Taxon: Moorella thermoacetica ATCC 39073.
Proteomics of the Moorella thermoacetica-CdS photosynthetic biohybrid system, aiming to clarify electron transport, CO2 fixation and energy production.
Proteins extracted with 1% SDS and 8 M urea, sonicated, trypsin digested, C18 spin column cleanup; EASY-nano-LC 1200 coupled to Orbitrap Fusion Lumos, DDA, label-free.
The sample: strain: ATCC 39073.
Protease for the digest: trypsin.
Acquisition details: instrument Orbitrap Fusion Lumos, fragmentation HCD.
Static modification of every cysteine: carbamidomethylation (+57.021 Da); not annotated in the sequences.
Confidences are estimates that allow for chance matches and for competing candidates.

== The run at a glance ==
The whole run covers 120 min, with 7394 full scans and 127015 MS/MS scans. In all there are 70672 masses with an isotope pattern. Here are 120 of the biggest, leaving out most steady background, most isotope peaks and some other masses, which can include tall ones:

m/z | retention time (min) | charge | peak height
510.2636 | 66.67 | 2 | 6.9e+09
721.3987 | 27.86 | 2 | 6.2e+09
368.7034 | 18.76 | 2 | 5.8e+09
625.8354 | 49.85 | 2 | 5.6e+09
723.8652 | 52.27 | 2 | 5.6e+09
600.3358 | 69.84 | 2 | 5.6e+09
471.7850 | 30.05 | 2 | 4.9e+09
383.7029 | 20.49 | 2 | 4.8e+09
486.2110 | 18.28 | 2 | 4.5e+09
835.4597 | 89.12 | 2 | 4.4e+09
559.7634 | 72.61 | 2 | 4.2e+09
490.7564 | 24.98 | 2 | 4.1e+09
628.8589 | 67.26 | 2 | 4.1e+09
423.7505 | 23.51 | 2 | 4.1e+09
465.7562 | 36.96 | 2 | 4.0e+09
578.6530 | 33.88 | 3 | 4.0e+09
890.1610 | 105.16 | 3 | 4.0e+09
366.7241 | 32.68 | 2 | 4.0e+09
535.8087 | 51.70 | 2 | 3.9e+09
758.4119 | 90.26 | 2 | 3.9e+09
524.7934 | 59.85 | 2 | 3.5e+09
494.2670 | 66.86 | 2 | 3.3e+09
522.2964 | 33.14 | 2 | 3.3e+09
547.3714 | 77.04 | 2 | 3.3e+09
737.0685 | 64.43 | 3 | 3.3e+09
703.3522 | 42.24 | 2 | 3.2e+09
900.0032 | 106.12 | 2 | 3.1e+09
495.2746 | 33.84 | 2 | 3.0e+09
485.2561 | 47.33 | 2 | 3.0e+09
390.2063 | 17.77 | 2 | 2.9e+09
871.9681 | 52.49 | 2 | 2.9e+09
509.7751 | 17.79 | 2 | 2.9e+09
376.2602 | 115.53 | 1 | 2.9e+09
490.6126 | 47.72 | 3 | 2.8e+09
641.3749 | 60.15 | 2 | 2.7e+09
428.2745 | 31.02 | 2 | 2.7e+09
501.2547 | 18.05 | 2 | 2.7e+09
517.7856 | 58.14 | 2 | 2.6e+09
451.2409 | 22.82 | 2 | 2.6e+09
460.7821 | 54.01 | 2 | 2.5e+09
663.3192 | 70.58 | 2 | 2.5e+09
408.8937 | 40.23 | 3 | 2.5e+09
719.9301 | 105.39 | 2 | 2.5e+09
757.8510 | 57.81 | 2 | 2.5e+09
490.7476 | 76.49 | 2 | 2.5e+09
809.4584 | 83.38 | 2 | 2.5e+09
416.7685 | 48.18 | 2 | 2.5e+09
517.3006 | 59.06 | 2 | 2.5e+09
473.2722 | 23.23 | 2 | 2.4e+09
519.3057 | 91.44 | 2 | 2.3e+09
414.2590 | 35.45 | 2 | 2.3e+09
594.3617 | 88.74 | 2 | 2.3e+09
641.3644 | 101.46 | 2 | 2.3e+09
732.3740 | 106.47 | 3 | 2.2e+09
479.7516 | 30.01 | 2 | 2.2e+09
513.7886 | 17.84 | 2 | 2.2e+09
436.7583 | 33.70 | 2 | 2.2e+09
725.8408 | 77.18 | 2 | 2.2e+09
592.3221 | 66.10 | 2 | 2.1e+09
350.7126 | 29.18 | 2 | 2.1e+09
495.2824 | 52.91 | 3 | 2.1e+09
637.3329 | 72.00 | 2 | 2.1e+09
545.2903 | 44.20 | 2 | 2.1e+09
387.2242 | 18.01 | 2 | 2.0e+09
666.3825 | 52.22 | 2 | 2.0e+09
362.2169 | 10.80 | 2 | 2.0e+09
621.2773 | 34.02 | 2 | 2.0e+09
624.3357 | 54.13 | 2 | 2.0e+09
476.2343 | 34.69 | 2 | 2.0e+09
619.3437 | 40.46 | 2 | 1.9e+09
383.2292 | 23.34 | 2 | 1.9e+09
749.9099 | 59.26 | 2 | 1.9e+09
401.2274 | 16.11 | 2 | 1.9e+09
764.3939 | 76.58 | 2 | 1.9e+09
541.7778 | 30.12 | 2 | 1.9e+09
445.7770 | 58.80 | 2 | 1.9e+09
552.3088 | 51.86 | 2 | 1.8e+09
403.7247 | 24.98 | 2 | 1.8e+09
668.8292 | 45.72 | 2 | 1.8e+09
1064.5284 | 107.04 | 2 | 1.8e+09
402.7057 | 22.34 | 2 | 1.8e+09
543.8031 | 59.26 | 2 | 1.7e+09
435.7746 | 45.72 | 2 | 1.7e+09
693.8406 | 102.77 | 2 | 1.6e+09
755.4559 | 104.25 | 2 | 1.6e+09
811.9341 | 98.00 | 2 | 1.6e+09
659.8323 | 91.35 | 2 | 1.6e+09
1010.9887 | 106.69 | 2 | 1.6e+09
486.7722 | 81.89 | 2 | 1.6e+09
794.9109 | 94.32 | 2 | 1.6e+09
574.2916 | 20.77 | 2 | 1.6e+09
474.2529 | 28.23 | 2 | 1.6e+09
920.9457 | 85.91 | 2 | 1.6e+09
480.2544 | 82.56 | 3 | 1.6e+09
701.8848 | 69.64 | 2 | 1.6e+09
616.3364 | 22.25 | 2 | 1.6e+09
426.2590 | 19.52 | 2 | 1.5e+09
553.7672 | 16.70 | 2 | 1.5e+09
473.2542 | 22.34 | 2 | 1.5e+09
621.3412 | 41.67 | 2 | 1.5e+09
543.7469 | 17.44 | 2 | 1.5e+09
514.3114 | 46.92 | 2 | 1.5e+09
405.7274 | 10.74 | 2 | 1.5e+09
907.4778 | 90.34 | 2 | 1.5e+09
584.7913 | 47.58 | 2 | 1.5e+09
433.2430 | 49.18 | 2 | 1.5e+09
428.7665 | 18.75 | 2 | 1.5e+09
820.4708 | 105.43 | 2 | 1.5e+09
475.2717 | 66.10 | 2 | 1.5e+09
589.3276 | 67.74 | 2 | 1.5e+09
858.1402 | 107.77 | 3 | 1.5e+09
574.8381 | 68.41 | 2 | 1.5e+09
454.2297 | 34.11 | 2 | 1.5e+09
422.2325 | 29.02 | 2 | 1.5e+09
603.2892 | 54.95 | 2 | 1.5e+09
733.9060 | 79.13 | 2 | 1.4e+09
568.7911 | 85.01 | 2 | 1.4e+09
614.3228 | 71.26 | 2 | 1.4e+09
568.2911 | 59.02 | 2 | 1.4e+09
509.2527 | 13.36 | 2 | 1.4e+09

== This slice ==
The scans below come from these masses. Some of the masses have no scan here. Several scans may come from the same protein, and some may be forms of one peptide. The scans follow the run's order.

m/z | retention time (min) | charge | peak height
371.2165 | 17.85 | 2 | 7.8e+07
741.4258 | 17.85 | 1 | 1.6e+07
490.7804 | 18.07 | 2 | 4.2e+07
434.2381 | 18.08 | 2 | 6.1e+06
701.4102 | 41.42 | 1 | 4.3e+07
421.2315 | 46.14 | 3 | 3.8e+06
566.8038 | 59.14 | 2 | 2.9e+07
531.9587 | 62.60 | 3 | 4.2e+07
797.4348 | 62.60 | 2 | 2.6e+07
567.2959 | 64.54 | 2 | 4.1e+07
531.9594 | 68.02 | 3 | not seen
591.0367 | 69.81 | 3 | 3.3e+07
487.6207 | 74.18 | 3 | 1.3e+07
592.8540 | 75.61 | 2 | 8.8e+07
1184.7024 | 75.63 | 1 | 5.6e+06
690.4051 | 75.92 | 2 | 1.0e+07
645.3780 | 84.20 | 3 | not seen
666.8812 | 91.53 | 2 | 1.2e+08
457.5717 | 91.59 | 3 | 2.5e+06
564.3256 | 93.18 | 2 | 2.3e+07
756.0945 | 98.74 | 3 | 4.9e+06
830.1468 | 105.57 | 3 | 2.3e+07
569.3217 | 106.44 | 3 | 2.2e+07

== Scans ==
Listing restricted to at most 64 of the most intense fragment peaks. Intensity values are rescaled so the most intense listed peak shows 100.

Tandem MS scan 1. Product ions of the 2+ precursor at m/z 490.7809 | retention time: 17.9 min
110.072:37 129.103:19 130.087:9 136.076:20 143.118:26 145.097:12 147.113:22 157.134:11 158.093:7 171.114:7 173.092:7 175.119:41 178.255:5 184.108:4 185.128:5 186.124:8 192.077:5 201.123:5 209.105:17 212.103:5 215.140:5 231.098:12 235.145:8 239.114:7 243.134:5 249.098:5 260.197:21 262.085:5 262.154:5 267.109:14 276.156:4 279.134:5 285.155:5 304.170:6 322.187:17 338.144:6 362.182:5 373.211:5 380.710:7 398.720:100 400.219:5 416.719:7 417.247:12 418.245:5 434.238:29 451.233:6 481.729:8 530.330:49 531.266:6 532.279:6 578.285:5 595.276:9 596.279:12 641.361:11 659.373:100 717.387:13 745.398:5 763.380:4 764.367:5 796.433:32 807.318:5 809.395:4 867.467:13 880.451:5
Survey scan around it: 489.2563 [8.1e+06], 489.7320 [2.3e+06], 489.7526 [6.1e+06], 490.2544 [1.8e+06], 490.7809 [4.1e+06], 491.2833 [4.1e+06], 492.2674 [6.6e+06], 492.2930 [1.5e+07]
Call: IAHEILER (confidence 99%)
Fragment matches: H immonium = 110.072; a2 = 157.134; y1-NH3 = 158.093; y1 = 175.119; b2 = 185.128; int. AH = 209.105; int. EI-CO = 215.140; int. HE-CO = 239.114; int. EI = 243.134; int. HE-H2O = 249.098; int. HE = 267.109; b3 = 322.187; int. AHE = 338.144; y6(2+) = 398.720; y3-NH3 = 400.219; y3 = 417.247; y7(2+) = 434.238; b4 = 451.233; y4 = 530.330; y5-H2O = 641.361; y5 = 659.373; y6 = 796.433; y7 = 867.467

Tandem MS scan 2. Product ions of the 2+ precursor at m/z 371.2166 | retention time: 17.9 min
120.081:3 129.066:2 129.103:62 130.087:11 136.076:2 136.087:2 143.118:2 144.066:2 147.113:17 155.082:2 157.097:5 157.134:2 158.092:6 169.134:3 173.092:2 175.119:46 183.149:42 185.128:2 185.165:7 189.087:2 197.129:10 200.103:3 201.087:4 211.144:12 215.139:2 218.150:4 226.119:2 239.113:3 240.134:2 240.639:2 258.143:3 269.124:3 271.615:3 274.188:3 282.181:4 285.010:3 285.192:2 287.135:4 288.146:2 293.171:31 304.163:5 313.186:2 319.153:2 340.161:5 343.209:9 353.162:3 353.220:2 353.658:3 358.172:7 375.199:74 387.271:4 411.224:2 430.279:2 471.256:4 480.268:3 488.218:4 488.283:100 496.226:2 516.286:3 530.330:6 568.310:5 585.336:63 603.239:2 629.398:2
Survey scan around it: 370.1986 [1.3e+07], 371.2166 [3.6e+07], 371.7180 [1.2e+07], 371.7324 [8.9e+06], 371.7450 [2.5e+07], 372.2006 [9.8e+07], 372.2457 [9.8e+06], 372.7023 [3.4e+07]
Call: GVPLAER (confidence 95%)
Fragment matches: a2 = 129.103; b2 = 157.097; int. LA-CO = 157.134; y1-NH3 = 158.092; int. VP-CO = 169.134; int. AE-CO = 173.092; y1 = 175.119; int. PL-CO = 183.149; int. LA = 185.128; int. VP = 197.129; int. AE = 201.087; int. PL = 211.144; int. PLA = 282.181; y2-NH3 = 287.135; y5(2+) = 293.171; y2 = 304.163; y3-NH3 = 358.172; y3 = 375.199; int. PLAE = 411.224; y4-NH3 = 471.256; y4 = 488.283; y5-NH3 = 568.310; y5 = 585.336

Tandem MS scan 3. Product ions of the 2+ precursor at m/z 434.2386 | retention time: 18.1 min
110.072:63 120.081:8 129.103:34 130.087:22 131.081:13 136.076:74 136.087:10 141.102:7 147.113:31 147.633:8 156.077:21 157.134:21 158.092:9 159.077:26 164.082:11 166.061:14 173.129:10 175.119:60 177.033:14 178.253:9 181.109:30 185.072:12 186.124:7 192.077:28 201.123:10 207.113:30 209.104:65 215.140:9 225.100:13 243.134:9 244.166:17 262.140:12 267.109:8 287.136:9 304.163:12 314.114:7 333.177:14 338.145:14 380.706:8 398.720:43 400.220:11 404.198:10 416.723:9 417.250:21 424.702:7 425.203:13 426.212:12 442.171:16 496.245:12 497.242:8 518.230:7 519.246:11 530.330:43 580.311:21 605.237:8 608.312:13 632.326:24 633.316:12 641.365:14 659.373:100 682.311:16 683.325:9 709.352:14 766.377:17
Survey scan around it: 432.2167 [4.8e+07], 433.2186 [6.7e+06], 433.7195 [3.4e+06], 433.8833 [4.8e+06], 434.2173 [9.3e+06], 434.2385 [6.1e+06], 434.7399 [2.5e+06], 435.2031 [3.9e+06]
Against scan 1, the neutral mass is about 113.08 Da lighter. The two peak together, so the shorter may have broken off the longer in the ion source. Recurring here: scan 1's y1, y3, y4, y5 and y6(2+). Moved by the same mass: scan 1's b3 to 209.104 (b2 here), b4 to 338.145 (b3 here).
Call: AHEILER (confidence 98%)
Fragment matches: H immonium = 110.072; y1-NH3 = 158.092; y1 = 175.119; a2 = 181.109; b2 = 209.104; y2-NH3 = 287.136; y2 = 304.163; b3 = 338.145; y6(2+) = 398.720; y3-NH3 = 400.220; y3 = 417.250; y4 = 530.330; y5-H2O = 641.365; y5 = 659.373

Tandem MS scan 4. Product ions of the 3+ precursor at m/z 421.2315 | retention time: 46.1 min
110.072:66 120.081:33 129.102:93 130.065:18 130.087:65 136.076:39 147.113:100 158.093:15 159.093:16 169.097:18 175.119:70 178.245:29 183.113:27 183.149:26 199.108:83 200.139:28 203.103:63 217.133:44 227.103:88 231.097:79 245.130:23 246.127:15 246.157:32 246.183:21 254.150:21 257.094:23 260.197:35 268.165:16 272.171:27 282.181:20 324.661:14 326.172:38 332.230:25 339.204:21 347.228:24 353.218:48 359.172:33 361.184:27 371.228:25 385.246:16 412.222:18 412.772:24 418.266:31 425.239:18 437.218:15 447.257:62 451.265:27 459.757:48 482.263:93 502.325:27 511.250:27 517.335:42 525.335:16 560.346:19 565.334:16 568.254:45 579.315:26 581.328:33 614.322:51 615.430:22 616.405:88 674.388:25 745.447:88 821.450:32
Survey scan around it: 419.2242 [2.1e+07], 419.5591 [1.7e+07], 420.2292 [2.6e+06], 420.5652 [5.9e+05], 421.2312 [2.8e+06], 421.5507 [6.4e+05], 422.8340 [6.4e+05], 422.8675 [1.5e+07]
Call: TEIPFNIN(deam)GKK (confidence 99%)
Fragment matches: F immonium = 120.081; y1-H2O = 129.102; y1-NH3 = 130.087; y1 = 147.113; a2 = 203.103; b2 = 231.097; b3-H2O = 326.172; y3 = 332.230; int. PFN = 359.172; y4 = 447.257; y8(2+) = 459.757; y5 = 560.346; y6 = 674.388; y7 = 821.450

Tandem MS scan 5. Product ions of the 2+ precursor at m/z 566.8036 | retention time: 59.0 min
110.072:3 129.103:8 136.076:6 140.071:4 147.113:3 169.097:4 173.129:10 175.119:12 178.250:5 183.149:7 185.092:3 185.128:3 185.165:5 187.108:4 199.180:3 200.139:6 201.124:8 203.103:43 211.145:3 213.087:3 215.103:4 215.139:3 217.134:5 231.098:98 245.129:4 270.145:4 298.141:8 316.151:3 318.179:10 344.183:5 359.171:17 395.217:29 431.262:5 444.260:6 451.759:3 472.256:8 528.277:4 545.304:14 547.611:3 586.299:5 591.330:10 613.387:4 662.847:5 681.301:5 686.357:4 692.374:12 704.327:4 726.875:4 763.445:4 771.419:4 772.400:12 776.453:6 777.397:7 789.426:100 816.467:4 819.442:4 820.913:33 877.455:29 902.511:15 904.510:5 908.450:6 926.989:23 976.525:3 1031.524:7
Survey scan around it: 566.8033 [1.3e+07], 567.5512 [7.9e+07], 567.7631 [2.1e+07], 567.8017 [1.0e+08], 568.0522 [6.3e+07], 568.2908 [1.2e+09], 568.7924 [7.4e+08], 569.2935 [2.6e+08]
Compared with scan 4, the neutral mass is about 129.08 Da lighter. Shared peaks include that scan's b2 and y1. Moved by the same mass, divided by the ion's charge: scan 4's y4 to 318.179 (y3 here), y5 to 431.262 (y4 here), y6 to 545.304 (y5 here), y7 to 692.374 (y6 here), y8(2+) to 395.217 (y7(2+) here).
Call: TEIPFNINGK (confidence 99%)
Fragment matches: y1-H2O = 129.103; y1 = 147.113; int. IP-CO = 183.149; y2-NH3 = 187.108; a2 = 203.103; int. IP = 211.145; b2-H2O = 213.087; int. PF-CO = 217.134; b2 = 231.098; int. PF = 245.129; y3 = 318.179; b3 = 344.183; int. PFN = 359.171; y7(2+) = 395.217; y4 = 431.262; y8(2+) = 451.759; int. IPFN = 472.256; y5-NH3 = 528.277; y5 = 545.304; int. PFNIN = 586.299; y6 = 692.374; y7-NH3 = 772.400; y7 = 789.426; y8 = 902.511

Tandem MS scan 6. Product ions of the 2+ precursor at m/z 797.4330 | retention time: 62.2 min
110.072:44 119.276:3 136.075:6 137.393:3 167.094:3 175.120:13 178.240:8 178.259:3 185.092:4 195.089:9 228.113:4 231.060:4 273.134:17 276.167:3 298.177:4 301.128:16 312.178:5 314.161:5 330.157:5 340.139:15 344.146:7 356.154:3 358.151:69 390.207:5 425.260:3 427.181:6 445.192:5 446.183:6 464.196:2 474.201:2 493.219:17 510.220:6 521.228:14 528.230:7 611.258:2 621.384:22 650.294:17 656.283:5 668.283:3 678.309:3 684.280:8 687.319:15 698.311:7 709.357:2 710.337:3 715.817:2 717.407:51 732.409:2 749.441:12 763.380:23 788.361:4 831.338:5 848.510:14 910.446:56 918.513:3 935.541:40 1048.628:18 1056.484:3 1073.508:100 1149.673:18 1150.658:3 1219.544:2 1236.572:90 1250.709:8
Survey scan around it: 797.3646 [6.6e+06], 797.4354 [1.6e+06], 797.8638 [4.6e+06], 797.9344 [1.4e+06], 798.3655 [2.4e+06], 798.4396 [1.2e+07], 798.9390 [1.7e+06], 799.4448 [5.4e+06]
Call: DDLTTLSVQPVIHR (confidence 99%)
Fragment matches: H immonium = 110.072; y1 = 175.120; b2 = 231.060; y2 = 312.178; b3 = 344.146; y3 = 425.260; b4-H2O = 427.181; b4 = 445.192; b5-H2O = 528.230; y5 = 621.384; y6-NH3 = 732.409; y6 = 749.441; y7 = 848.510; y8-NH3 = 918.513; y8 = 935.541; y9 = 1048.628; y10 = 1149.673; y11 = 1250.709

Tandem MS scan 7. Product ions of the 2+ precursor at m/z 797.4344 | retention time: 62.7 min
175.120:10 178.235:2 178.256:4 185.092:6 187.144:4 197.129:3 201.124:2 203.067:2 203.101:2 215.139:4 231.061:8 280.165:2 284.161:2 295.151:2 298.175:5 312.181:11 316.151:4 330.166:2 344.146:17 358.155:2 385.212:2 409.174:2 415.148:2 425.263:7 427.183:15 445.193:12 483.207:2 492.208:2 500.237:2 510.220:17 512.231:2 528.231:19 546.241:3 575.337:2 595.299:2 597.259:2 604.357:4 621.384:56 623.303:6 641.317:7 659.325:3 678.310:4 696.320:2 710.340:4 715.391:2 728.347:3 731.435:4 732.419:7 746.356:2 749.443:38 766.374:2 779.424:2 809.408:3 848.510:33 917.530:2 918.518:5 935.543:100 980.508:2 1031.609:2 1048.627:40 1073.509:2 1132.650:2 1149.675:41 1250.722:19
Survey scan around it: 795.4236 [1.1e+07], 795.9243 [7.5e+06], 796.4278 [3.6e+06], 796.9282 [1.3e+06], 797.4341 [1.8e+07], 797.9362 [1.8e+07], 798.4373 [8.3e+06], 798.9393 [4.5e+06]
Same precursor as scan 6 and at about the same time. Recurring here: scan 6's y3, y5, y6, y7, y8, y9, y10 and y11.
Call: DDLTTLSVQPVIHR (confidence 99%)
Fragment matches: y1 = 175.120; int. TT-H2O = 185.092; int. LT-CO = 187.144; int. PV = 197.129; int. LS = 201.124; a2 = 203.067; int. TT = 203.101; int. LT = 215.139; b2 = 231.061; y2-NH3 = 295.151; y2 = 312.181; a3 = 316.151; int. DLT = 330.166; b3 = 344.146; y3 = 425.263; b4-H2O = 427.183; b4 = 445.193; b5-H2O = 528.231; b5 = 546.241; y10(2+) = 575.337; y5-NH3 = 604.357; y5 = 621.384; b6-H2O = 641.317; b6 = 659.325; b7-H2O = 728.347; y6-NH3 = 732.419; b7 = 746.356; y6 = 749.443; y7 = 848.510; y8-H2O = 917.530; y8-NH3 = 918.518; y8 = 935.543; y9-NH3 = 1031.609; y9 = 1048.627; y10-NH3 = 1132.650; y10 = 1149.675; y11 = 1250.722

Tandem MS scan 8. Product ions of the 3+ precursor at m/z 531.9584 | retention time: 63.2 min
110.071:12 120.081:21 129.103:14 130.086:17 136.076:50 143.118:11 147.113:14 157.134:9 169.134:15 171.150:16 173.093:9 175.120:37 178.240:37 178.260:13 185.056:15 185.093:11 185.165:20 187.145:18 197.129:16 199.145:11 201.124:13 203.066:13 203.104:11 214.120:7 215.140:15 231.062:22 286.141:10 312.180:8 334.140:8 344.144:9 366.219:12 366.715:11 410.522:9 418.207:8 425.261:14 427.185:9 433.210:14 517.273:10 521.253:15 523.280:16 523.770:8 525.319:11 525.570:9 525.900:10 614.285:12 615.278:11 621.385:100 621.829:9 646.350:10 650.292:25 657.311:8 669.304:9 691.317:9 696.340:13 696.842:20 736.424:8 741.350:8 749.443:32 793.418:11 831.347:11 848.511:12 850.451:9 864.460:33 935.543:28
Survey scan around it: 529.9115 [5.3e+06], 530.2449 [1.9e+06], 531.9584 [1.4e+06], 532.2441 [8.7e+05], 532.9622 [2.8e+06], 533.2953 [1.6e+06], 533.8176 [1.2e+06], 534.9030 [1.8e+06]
The same neutral mass as scan 7, in a different charge state and at about the same time. Shared peaks include scan 7's b3, y1, y2, y3, y5, y6, y7 and y8.
Call: DDLTTLSVQPVIHR (confidence 99%)
Fragment matches: H immonium = 110.071; y1 = 175.120; a2 = 203.066; b2 = 231.062; y2 = 312.180; b3 = 344.144; y6-NH3(2+) = 366.715; y3 = 425.261; b4-H2O = 427.185; y5 = 621.385; y6 = 749.443; y7 = 848.511; y8 = 935.543

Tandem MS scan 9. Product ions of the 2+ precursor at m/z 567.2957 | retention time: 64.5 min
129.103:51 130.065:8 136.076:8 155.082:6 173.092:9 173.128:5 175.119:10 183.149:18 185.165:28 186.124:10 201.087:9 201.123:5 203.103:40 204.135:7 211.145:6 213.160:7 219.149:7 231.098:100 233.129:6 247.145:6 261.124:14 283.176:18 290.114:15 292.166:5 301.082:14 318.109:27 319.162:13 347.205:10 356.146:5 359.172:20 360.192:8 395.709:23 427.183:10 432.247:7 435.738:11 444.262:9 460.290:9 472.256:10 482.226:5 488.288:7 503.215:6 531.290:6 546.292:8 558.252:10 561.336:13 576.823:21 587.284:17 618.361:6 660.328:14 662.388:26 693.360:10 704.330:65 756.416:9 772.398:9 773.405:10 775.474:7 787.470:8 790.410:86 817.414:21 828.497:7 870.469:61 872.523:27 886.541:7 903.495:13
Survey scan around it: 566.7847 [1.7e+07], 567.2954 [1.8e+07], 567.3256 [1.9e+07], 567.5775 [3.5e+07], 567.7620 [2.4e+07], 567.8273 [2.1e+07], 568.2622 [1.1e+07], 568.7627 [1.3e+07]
Relative to scan 5, this peptide measures about 0.98 Da heavier. Recurring here: that scan's b2. Moved by the same mass: scan 5's y3 to 319.162, y4 to 432.247, y5 to 546.292, y6 to 693.360, y7 to 790.410.
Call: TEIPFNIN(deam)GK (confidence 99%)
Fragment matches: y1-H2O = 129.103; y2-H2O = 186.124; a2 = 203.103; y2 = 204.135; b2 = 231.098; y3 = 319.162; int. PFN = 359.172; y7(2+) = 395.709; y4 = 432.247; int. IPFN = 472.256; y5 = 546.292; int. PFNIN(deam) = 587.284; y6 = 693.360; y7 = 790.410; y8 = 903.495

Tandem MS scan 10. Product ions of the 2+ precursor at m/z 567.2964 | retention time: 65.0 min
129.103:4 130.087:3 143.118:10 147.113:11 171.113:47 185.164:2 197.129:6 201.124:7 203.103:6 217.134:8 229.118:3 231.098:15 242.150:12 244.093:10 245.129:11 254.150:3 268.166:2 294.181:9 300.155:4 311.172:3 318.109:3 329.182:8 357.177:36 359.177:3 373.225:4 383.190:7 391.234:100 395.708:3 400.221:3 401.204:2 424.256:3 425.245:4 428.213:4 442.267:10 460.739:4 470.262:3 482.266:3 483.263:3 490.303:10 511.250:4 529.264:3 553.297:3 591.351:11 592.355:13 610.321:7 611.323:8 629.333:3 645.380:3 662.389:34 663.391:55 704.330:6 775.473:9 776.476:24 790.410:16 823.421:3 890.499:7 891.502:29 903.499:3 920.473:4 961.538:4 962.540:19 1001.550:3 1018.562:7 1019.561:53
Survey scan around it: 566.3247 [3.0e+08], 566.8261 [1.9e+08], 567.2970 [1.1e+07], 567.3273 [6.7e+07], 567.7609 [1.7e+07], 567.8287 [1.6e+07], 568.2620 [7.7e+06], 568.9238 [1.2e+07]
Same neutral mass and time as scan 9, whose b2, y7, y7(2+) and y8 recur. So this is probably the same peptide, although on its own this scan gives no match.
Call: unidentified

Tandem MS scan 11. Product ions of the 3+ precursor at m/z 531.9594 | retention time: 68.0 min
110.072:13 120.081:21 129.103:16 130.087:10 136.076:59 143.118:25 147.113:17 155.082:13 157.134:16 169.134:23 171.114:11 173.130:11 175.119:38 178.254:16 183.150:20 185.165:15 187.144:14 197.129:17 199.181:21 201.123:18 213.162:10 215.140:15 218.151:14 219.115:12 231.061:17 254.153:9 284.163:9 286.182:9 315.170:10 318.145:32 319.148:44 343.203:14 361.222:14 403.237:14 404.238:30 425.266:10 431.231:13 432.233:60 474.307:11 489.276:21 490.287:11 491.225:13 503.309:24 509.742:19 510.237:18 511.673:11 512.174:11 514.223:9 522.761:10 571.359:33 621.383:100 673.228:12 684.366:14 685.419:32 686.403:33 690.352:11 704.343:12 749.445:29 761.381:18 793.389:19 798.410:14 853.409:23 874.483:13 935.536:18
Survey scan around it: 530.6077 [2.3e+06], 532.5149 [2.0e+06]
The same neutral mass as scan 7, at another charge, but 5 min later. Shared peaks include scan 7's b2, y1, y3, y5, y6 and y8.
Call: DDLTTLSVQPVIHR (confidence 90%)
Fragment matches: H immonium = 110.072; y1 = 175.119; b2 = 231.061; y4-NH3(2+) = 254.153; y3 = 425.266; y5 = 621.383; y6 = 749.445; y8 = 935.536

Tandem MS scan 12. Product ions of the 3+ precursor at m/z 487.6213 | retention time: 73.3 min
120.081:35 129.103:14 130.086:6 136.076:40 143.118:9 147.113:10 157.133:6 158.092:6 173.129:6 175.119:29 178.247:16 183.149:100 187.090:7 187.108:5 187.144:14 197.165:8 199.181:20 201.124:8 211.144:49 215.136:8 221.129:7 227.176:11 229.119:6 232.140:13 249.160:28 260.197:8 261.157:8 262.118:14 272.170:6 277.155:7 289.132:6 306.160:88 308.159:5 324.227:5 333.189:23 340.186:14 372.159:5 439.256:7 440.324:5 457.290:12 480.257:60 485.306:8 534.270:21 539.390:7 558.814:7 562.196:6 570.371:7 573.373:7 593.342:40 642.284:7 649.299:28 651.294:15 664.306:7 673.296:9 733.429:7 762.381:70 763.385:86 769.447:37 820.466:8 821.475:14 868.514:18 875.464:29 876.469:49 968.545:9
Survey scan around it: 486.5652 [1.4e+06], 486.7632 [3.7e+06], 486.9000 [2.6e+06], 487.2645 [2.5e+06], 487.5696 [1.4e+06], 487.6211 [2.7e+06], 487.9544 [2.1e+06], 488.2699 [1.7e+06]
Call: KVVLVDDVLFTGR (confidence 99%)
Fragment matches: F immonium = 120.081; y1-NH3 = 158.092; y1 = 175.119; b2-NH3 = 211.144; y2 = 232.140; y3 = 333.189; b4 = 440.324; y4 = 480.257; b5 = 539.390; y5 = 593.342; b7 = 769.447; b8 = 868.514

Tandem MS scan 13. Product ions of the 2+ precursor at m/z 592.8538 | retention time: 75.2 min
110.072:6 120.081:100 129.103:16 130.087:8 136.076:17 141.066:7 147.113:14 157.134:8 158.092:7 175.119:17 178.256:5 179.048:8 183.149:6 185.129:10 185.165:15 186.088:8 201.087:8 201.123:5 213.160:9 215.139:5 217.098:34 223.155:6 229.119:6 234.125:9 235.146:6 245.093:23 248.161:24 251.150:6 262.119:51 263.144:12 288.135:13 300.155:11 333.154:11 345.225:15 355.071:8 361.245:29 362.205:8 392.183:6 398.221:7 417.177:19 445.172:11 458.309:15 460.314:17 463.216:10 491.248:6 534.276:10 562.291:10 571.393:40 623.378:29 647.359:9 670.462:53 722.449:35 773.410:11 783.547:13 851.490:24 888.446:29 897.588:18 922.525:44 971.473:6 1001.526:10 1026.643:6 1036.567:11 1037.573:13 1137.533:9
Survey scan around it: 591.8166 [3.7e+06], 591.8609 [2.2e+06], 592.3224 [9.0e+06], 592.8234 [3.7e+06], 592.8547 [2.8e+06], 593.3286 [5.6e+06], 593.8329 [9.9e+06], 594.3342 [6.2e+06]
Call: GTENLVLIGIR (confidence 99%)
Fragment matches: b2-H2O = 141.066; y1-NH3 = 158.092; y1 = 175.119; y3 = 345.225; y4 = 458.309; y5 = 571.393; y6 = 670.462; y7 = 783.547; y8 = 897.588
Further peaks fit a co-eluting peptide: FNAEVYVLTK/2 at m/z 592.32, with y1 = 147.113; y2 = 248.161; b2 = 262.119; b3 = 333.154; y3 = 361.245; y4 = 460.314; y5 = 623.378; y6 = 722.449; y7 = 851.490; y8 = 922.525; y9 = 1036.567

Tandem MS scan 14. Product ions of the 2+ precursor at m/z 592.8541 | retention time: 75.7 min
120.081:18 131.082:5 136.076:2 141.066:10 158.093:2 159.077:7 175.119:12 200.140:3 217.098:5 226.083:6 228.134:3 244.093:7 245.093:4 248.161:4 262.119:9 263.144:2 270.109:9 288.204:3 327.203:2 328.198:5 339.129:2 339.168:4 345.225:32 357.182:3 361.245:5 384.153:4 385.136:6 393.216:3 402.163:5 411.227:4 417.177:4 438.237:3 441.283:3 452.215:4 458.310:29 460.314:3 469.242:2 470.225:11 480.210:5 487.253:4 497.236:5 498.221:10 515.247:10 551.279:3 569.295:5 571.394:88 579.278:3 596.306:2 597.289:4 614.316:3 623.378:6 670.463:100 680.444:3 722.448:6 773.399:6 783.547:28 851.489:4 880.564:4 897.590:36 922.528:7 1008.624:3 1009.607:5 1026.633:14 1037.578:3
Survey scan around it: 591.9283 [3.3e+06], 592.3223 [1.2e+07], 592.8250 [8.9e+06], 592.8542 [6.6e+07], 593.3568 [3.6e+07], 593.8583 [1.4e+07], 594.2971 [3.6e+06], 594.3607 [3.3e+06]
Same precursor as scan 13 and at about the same time. Recurring here: scan 13's y1, y3, y4, y5, y6, y7 and y8.
Call: GTENLVLIGIR (confidence 99%)
Fragment matches: a2 = 131.082; b2-H2O = 141.066; y1-NH3 = 158.093; b2 = 159.077; y1 = 175.119; int. NL-CO = 200.140; int. EN-H2O = 226.083; int. NL = 228.134; int. EN = 244.093; b3-H2O = 270.109; y2 = 288.204; int. NLV = 327.203; y3-NH3 = 328.198; y3 = 345.225; b4-H2O = 384.153; b4-NH3 = 385.136; b4 = 402.163; y4-NH3 = 441.283; y4 = 458.310; a5 = 487.253; b5-H2O = 497.236; b5-NH3 = 498.221; b5 = 515.247; y5 = 571.394; b6-H2O = 596.306; b6-NH3 = 597.289; b6 = 614.316; y6 = 670.463; y7 = 783.547; y8-NH3 = 880.564; y8 = 897.590; y9-H2O = 1008.624; y9-NH3 = 1009.607; y9 = 1026.633
Further peaks fit a co-eluting peptide: FNAEVYVLTK/2 at m/z 592.32, with y2 = 248.161; b2 = 262.119; y3 = 361.245; y4 = 460.314; y5 = 623.378; y6 = 722.448; y7 = 851.489; y8 = 922.528

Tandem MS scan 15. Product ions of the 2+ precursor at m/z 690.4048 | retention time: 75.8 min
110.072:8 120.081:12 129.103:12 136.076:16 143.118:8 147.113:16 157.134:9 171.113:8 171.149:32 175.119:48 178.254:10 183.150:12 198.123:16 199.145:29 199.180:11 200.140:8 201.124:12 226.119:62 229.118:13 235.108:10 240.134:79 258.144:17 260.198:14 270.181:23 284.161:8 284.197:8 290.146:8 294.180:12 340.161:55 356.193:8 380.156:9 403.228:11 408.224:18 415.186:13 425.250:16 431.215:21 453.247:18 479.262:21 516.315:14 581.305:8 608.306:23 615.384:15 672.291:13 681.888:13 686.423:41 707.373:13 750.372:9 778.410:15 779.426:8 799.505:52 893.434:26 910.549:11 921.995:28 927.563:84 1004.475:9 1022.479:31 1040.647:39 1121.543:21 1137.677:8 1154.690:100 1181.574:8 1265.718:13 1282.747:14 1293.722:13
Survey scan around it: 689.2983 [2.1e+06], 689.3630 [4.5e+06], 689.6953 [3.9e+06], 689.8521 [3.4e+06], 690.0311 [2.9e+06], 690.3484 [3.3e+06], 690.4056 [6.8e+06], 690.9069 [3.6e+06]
Call: PQNIQLAVIIDR (confidence 99%)
Fragment matches: int. AV-CO = 143.118; int. AV = 171.113; y1 = 175.119; a2 = 198.123; int. ID-CO = 201.124; b2 = 226.119; int. ID = 229.118; int. LAV = 284.197; y2 = 290.146; b3 = 340.161; int. QNI = 356.193; y3 = 403.228; a4 = 425.250; b4 = 453.247; y4 = 516.315; b5 = 581.305; y5 = 615.384; p-NH3(2+) = 681.888; y6 = 686.423; y7 = 799.505; y8 = 927.563; y9 = 1040.647; y10 = 1154.690; y11-NH3 = 1265.718; y11 = 1282.747

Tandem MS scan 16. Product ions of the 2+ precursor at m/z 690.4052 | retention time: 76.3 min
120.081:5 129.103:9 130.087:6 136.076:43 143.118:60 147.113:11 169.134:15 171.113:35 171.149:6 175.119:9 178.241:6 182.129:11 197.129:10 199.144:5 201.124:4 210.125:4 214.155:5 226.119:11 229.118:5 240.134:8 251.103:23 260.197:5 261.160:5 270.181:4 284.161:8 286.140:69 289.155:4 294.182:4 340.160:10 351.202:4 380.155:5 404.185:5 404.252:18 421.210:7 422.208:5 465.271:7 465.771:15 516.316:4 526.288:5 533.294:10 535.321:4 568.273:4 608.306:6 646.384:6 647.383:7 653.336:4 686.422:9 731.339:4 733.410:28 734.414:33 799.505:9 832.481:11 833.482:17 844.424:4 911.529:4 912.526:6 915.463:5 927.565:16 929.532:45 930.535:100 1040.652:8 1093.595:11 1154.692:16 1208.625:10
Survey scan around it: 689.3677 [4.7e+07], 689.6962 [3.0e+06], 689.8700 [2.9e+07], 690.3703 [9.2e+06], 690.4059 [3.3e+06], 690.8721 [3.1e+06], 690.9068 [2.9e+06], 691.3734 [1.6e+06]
Same precursor as scan 15. Recurring here: scan 15's b3, y1, y4, y6, y7, y8, y9 and y10.
Call: PQNIQLAVIIDR (confidence 90%)
Fragment matches: y1 = 175.119; b2 = 226.119; b3 = 340.160; y4 = 516.316; y6 = 686.422; y7 = 799.505; y8 = 927.565; y9 = 1040.652; y10 = 1154.692

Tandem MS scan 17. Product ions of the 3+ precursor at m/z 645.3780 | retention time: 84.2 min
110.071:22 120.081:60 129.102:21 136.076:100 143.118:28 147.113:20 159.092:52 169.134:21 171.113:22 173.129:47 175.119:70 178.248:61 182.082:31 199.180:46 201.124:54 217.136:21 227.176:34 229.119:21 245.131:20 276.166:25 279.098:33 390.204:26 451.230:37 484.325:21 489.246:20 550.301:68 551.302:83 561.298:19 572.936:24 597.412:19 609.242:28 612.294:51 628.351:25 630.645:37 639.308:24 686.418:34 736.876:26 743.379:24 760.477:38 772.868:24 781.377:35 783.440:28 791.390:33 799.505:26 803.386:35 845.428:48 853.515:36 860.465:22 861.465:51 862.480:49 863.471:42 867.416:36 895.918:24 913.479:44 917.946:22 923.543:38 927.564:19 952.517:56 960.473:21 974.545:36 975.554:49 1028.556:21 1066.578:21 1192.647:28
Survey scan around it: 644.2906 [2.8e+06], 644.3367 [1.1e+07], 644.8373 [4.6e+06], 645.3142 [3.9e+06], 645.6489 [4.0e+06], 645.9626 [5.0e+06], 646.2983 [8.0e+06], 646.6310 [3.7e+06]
Relative to scan 16, the neutral mass is about 554.32 Da heavier. Shared peaks include scan 16's y1, y6, y7 and y8.
Call: IDLGRPQNIQLAVIIDR (confidence 75%); another sequence or form (confidence 25%)
Fragment matches: y1 = 175.119; a2 = 201.124; b2 = 229.119; y6 = 686.418; y7 = 799.505; y15(2+) = 853.515; y8 = 927.564

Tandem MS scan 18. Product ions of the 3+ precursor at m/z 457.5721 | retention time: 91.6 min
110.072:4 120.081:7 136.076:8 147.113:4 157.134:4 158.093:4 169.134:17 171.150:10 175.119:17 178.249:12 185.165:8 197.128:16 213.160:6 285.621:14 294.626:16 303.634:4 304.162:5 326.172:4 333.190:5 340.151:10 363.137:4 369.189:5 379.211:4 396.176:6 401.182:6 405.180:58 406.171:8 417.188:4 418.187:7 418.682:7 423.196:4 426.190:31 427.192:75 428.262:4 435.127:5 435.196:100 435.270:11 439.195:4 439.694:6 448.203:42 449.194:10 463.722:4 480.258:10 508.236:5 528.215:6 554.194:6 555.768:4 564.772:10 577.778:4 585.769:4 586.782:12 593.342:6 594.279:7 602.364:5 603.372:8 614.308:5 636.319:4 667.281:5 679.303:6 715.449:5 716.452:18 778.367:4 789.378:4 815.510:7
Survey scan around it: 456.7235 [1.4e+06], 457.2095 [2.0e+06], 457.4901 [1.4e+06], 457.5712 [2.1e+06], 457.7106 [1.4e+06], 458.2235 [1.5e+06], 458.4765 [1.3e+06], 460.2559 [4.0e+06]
Call: VVLVDDVLFTGR, carrying a calcium ion in place of two protons (+37.947 Da) at an undetermined site (confidence 40%); another sequence or form (confidence 60%)
Fragment matches: F immonium = 120.081; y1-NH3 = 158.093; a2 = 171.150; y1 = 175.119; y3 = 333.190; y7(2+) = 423.196; y4 = 480.258; y10-H2O(2+) = 577.778; y10(2+) = 586.782; y5 = 593.342; y11(2+) = 636.319; b6 = 679.303; b7 = 778.367

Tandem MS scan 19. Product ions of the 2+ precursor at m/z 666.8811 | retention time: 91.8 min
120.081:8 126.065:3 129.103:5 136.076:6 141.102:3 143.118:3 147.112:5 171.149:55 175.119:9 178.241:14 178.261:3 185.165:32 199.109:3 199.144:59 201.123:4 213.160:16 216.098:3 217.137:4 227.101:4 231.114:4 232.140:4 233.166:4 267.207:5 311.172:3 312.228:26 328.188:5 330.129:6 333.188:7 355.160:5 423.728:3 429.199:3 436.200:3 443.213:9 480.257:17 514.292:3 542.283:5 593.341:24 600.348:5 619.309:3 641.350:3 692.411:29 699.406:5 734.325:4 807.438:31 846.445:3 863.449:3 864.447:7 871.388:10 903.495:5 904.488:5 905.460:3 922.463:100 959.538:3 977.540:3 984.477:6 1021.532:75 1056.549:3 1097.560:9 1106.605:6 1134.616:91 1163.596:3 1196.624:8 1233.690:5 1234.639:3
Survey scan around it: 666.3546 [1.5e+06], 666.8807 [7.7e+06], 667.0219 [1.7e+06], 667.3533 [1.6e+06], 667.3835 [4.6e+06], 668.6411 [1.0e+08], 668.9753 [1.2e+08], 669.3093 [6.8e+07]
Relative to scan 12, the neutral mass is about 128.09 Da lighter. The peaks in common include that scan's y1, y2, y3, y4 and y5. Moved by the same mass: scan 12's b4 to 312.228 (b3 here), b7 to 641.350 (b6 here).
Call: VVLVDDVLFTGR (confidence 99%)
Fragment matches: F immonium = 120.081; a2 = 171.149; y1 = 175.119; int. VL-CO = 185.165; b2 = 199.144; int. VL = 213.160; y2 = 232.140; b3 = 312.228; int. LVD = 328.188; int. VDD = 330.129; y3 = 333.188; int. VDDV = 429.199; int. LVDD = 443.213; y4 = 480.257; y5 = 593.341; b6 = 641.350; y6 = 692.411; y7 = 807.438; y8 = 922.463; y9 = 1021.532; y10 = 1134.616; y11 = 1233.690

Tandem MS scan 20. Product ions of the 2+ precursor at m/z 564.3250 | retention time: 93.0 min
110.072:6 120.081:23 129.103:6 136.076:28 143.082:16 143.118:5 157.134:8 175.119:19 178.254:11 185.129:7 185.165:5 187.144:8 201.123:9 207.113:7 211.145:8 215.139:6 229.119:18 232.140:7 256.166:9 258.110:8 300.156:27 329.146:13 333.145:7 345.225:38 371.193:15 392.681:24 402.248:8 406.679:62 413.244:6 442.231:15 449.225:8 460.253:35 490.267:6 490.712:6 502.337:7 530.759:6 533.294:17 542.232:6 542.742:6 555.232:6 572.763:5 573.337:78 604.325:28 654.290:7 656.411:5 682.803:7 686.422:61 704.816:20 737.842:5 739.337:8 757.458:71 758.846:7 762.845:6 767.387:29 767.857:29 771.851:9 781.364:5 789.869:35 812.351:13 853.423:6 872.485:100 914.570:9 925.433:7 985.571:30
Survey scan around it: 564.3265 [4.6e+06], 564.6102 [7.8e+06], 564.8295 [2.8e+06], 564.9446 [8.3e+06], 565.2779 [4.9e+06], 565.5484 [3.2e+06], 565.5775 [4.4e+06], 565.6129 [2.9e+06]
Call: AALDALIDLGR (confidence 99%)
Fragment matches: b2 = 143.082; int. AL-CO = 157.134; y1 = 175.119; int. AL = 185.129; int. LD-CO = 201.123; int. LD = 229.119; y2 = 232.140; b3 = 256.166; int. ALD = 300.156; y3 = 345.225; b4 = 371.193; b5 = 442.231; y4 = 460.253; y5 = 573.337; y6 = 686.422; y7 = 757.458; y8 = 872.485; y9 = 985.571

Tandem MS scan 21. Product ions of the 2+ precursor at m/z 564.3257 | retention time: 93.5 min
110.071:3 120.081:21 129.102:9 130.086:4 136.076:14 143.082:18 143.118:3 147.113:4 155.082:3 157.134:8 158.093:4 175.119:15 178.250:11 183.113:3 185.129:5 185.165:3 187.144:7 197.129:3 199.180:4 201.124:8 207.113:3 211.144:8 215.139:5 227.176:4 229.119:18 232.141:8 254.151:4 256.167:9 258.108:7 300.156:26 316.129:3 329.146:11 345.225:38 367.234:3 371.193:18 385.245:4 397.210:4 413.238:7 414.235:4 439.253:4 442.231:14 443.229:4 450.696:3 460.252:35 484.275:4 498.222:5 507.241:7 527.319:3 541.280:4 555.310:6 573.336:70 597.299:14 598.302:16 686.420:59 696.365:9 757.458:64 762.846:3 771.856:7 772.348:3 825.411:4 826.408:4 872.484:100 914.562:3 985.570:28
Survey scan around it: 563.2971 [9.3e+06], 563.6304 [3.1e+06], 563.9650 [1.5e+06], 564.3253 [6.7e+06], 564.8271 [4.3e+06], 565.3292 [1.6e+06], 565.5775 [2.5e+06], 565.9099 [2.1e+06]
Same precursor as scan 20. The peaks in common include that scan's y2, y3, y4, y5, y6, y7, y8 and y9.
Call: AALDALIDLGR (confidence 99%)
Fragment matches: b2 = 143.082; int. AL-CO = 157.134; y1-NH3 = 158.093; y1 = 175.119; int. AL = 185.129; int. LI-CO = 199.180; int. LD-CO = 201.124; int. LI = 227.176; int. LD = 229.119; y2 = 232.141; b3 = 256.167; int. ALD = 300.156; y3 = 345.225; b4 = 371.193; int. LDAL = 413.238; a5 = 414.235; b5 = 442.231; y4-NH3 = 443.229; y4 = 460.252; a6 = 527.319; b6 = 555.310; y5 = 573.336; y6 = 686.420; y7 = 757.458; y8 = 872.484; y9 = 985.570

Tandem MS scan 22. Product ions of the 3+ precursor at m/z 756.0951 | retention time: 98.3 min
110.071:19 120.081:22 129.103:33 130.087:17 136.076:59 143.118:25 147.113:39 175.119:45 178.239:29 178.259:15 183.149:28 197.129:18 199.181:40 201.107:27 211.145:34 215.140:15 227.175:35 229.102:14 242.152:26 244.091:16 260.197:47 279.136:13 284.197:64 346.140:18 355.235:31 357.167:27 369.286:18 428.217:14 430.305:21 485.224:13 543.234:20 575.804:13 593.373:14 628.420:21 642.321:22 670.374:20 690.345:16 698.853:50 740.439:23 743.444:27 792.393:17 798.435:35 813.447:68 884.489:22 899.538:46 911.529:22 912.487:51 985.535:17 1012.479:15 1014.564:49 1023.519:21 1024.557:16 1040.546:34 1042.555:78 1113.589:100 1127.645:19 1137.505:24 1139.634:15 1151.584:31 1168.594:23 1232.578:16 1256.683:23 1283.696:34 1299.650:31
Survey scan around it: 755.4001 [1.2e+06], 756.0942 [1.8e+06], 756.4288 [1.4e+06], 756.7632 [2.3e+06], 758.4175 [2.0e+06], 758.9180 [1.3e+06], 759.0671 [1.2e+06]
Call: KEEIAVQLVEIDGVDQVLIR (confidence 99%)
Fragment matches: y1 = 175.119; y5 = 628.420; b6 = 670.374; y6 = 743.444; b7 = 798.435; y8 = 899.538; b8 = 911.529; y9 = 1014.564; y10 = 1127.645; b10 = 1139.634; y11 = 1256.683

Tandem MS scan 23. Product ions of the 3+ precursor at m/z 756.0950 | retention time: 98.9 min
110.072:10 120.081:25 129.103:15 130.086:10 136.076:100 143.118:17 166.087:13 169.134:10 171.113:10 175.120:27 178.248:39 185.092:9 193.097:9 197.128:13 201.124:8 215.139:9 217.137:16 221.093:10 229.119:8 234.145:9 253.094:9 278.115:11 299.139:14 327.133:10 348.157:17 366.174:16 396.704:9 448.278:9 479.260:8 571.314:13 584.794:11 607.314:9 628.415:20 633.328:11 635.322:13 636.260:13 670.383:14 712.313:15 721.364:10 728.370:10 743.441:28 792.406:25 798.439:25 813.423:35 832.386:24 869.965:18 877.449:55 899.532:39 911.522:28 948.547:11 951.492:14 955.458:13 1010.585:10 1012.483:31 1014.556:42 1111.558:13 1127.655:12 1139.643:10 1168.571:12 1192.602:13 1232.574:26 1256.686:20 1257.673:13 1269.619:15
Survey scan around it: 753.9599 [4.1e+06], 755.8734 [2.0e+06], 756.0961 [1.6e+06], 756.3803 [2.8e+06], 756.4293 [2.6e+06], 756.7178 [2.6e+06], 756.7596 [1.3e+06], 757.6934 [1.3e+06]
The same precursor as scan 22. Recurring here: scan 22's b10, y1, y5, y6, y8, y9, y10 and y11.
Call: KEEIAVQLVEIDGVDQVLIR (confidence 99%)
Fragment matches: y1 = 175.120; b3-H2O(2+) = 185.092; b5 = 571.314; y5 = 628.415; b6 = 670.383; y6 = 743.441; b7 = 798.439; y8 = 899.532; b8 = 911.522; b9 = 1010.585; y9 = 1014.556; y10 = 1127.655; b10 = 1139.643; y11 = 1256.686

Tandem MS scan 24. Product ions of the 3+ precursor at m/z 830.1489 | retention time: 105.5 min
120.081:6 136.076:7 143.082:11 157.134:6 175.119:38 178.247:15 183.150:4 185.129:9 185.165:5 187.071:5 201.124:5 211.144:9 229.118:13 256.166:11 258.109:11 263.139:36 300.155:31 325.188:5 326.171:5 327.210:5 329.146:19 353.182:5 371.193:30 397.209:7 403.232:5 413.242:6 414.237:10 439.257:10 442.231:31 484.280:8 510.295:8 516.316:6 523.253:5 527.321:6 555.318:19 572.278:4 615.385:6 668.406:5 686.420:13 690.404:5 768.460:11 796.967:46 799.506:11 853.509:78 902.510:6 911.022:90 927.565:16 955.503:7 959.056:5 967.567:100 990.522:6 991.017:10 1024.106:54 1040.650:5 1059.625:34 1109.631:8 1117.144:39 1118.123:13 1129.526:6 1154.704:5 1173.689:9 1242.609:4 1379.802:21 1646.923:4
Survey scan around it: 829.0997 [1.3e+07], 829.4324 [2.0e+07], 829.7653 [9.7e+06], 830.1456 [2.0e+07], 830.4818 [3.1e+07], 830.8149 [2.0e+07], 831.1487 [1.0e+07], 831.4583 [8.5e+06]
Against scan 16, the neutral mass is about 1108.63 Da heavier. Recurring here: scan 16's y1, y4, y6, y7, y8, y9 and y10.
Call: AALDALIDLGRPQNIQLAVIIDR (confidence 99%)
Fragment matches: b2 = 143.082; int. AL-CO = 157.134; y1 = 175.119; int. AL = 185.129; int. DA = 187.071; int. LD-CO = 201.124; int. LD = 229.118; b3 = 256.166; int. ALD = 300.155; b4-H2O = 353.182; b4 = 371.193; y3 = 403.232; int. LDAL = 413.242; a5 = 414.237; b5 = 442.231; y4 = 516.316; a6 = 527.321; b6 = 555.318; y5 = 615.385; b7 = 668.406; y6 = 686.420; y12(2+) = 690.404; y13(2+) = 768.460; y14(2+) = 796.967; y7 = 799.506; y15(2+) = 853.509; y16-NH3(2+) = 902.510; y16(2+) = 911.022; y8 = 927.565; y17-NH3(2+) = 959.056; y17(2+) = 967.567; y18(2+) = 1024.106; y9 = 1040.650; y19(2+) = 1059.625; b11 = 1109.631; y20(2+) = 1117.144; y10 = 1154.704; y21(2+) = 1173.689; y12 = 1379.802

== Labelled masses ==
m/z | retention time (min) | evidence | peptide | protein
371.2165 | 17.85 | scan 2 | GVPLAER | pyrR
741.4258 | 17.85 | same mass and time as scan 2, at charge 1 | GVPLAER | pyrR
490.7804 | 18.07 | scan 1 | IAHEILER | pyrR
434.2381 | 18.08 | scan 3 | AHEILER | pyrR
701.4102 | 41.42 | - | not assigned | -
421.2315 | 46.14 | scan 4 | TEIPFNIN(deam)GKK | pyrR
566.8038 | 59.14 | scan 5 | TEIPFNINGK | pyrR
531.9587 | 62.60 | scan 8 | DDLTTLSVQPVIHR | pyrR
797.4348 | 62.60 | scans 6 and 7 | DDLTTLSVQPVIHR | pyrR
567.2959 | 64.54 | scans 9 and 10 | TEIPFNIN(deam)GK | pyrR
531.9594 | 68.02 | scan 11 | DDLTTLSVQPVIHR | pyrR
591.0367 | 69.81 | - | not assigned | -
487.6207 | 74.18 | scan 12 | KVVLVDDVLFTGR | pyrR
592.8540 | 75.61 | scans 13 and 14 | GTENLVLIGIR | pyrR
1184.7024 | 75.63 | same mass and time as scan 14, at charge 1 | GTENLVLIGIR | pyrR
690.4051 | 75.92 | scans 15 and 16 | PQNIQLAVIIDR | pyrR
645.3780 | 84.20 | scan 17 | IDLGRPQNIQLAVIIDR (uncertain) | pyrR, if the peptide is right
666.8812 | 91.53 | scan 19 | VVLVDDVLFTGR | pyrR
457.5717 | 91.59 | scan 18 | VVLVDDVLFTGR + a calcium ion in place of two protons (+37.947 Da) (site open) (only a guess) | pyrR, if the peptide is right
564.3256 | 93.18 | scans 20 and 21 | AALDALIDLGR | pyrR
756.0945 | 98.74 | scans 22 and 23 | KEEIAVQLVEIDGVDQVLIR | pyrR
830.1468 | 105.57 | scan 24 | AALDALIDLGRPQNIQLAVIIDR | pyrR
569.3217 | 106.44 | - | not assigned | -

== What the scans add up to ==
- Scans 1, 2, 3, 4, 5, 6, 7, 8, 9, 11, 12, 13, 14, 15, 16, 19, 20, 21, 22, 23 and 24: 13 peptides of Bifunctional protein PyrR (pyrR, Q2RK44). These scans cover residues 22-29, 32-42, 45-51, 76-112, 116-138 and 159-178 of its 188 residues. Scans 17 and 18 may belong here too.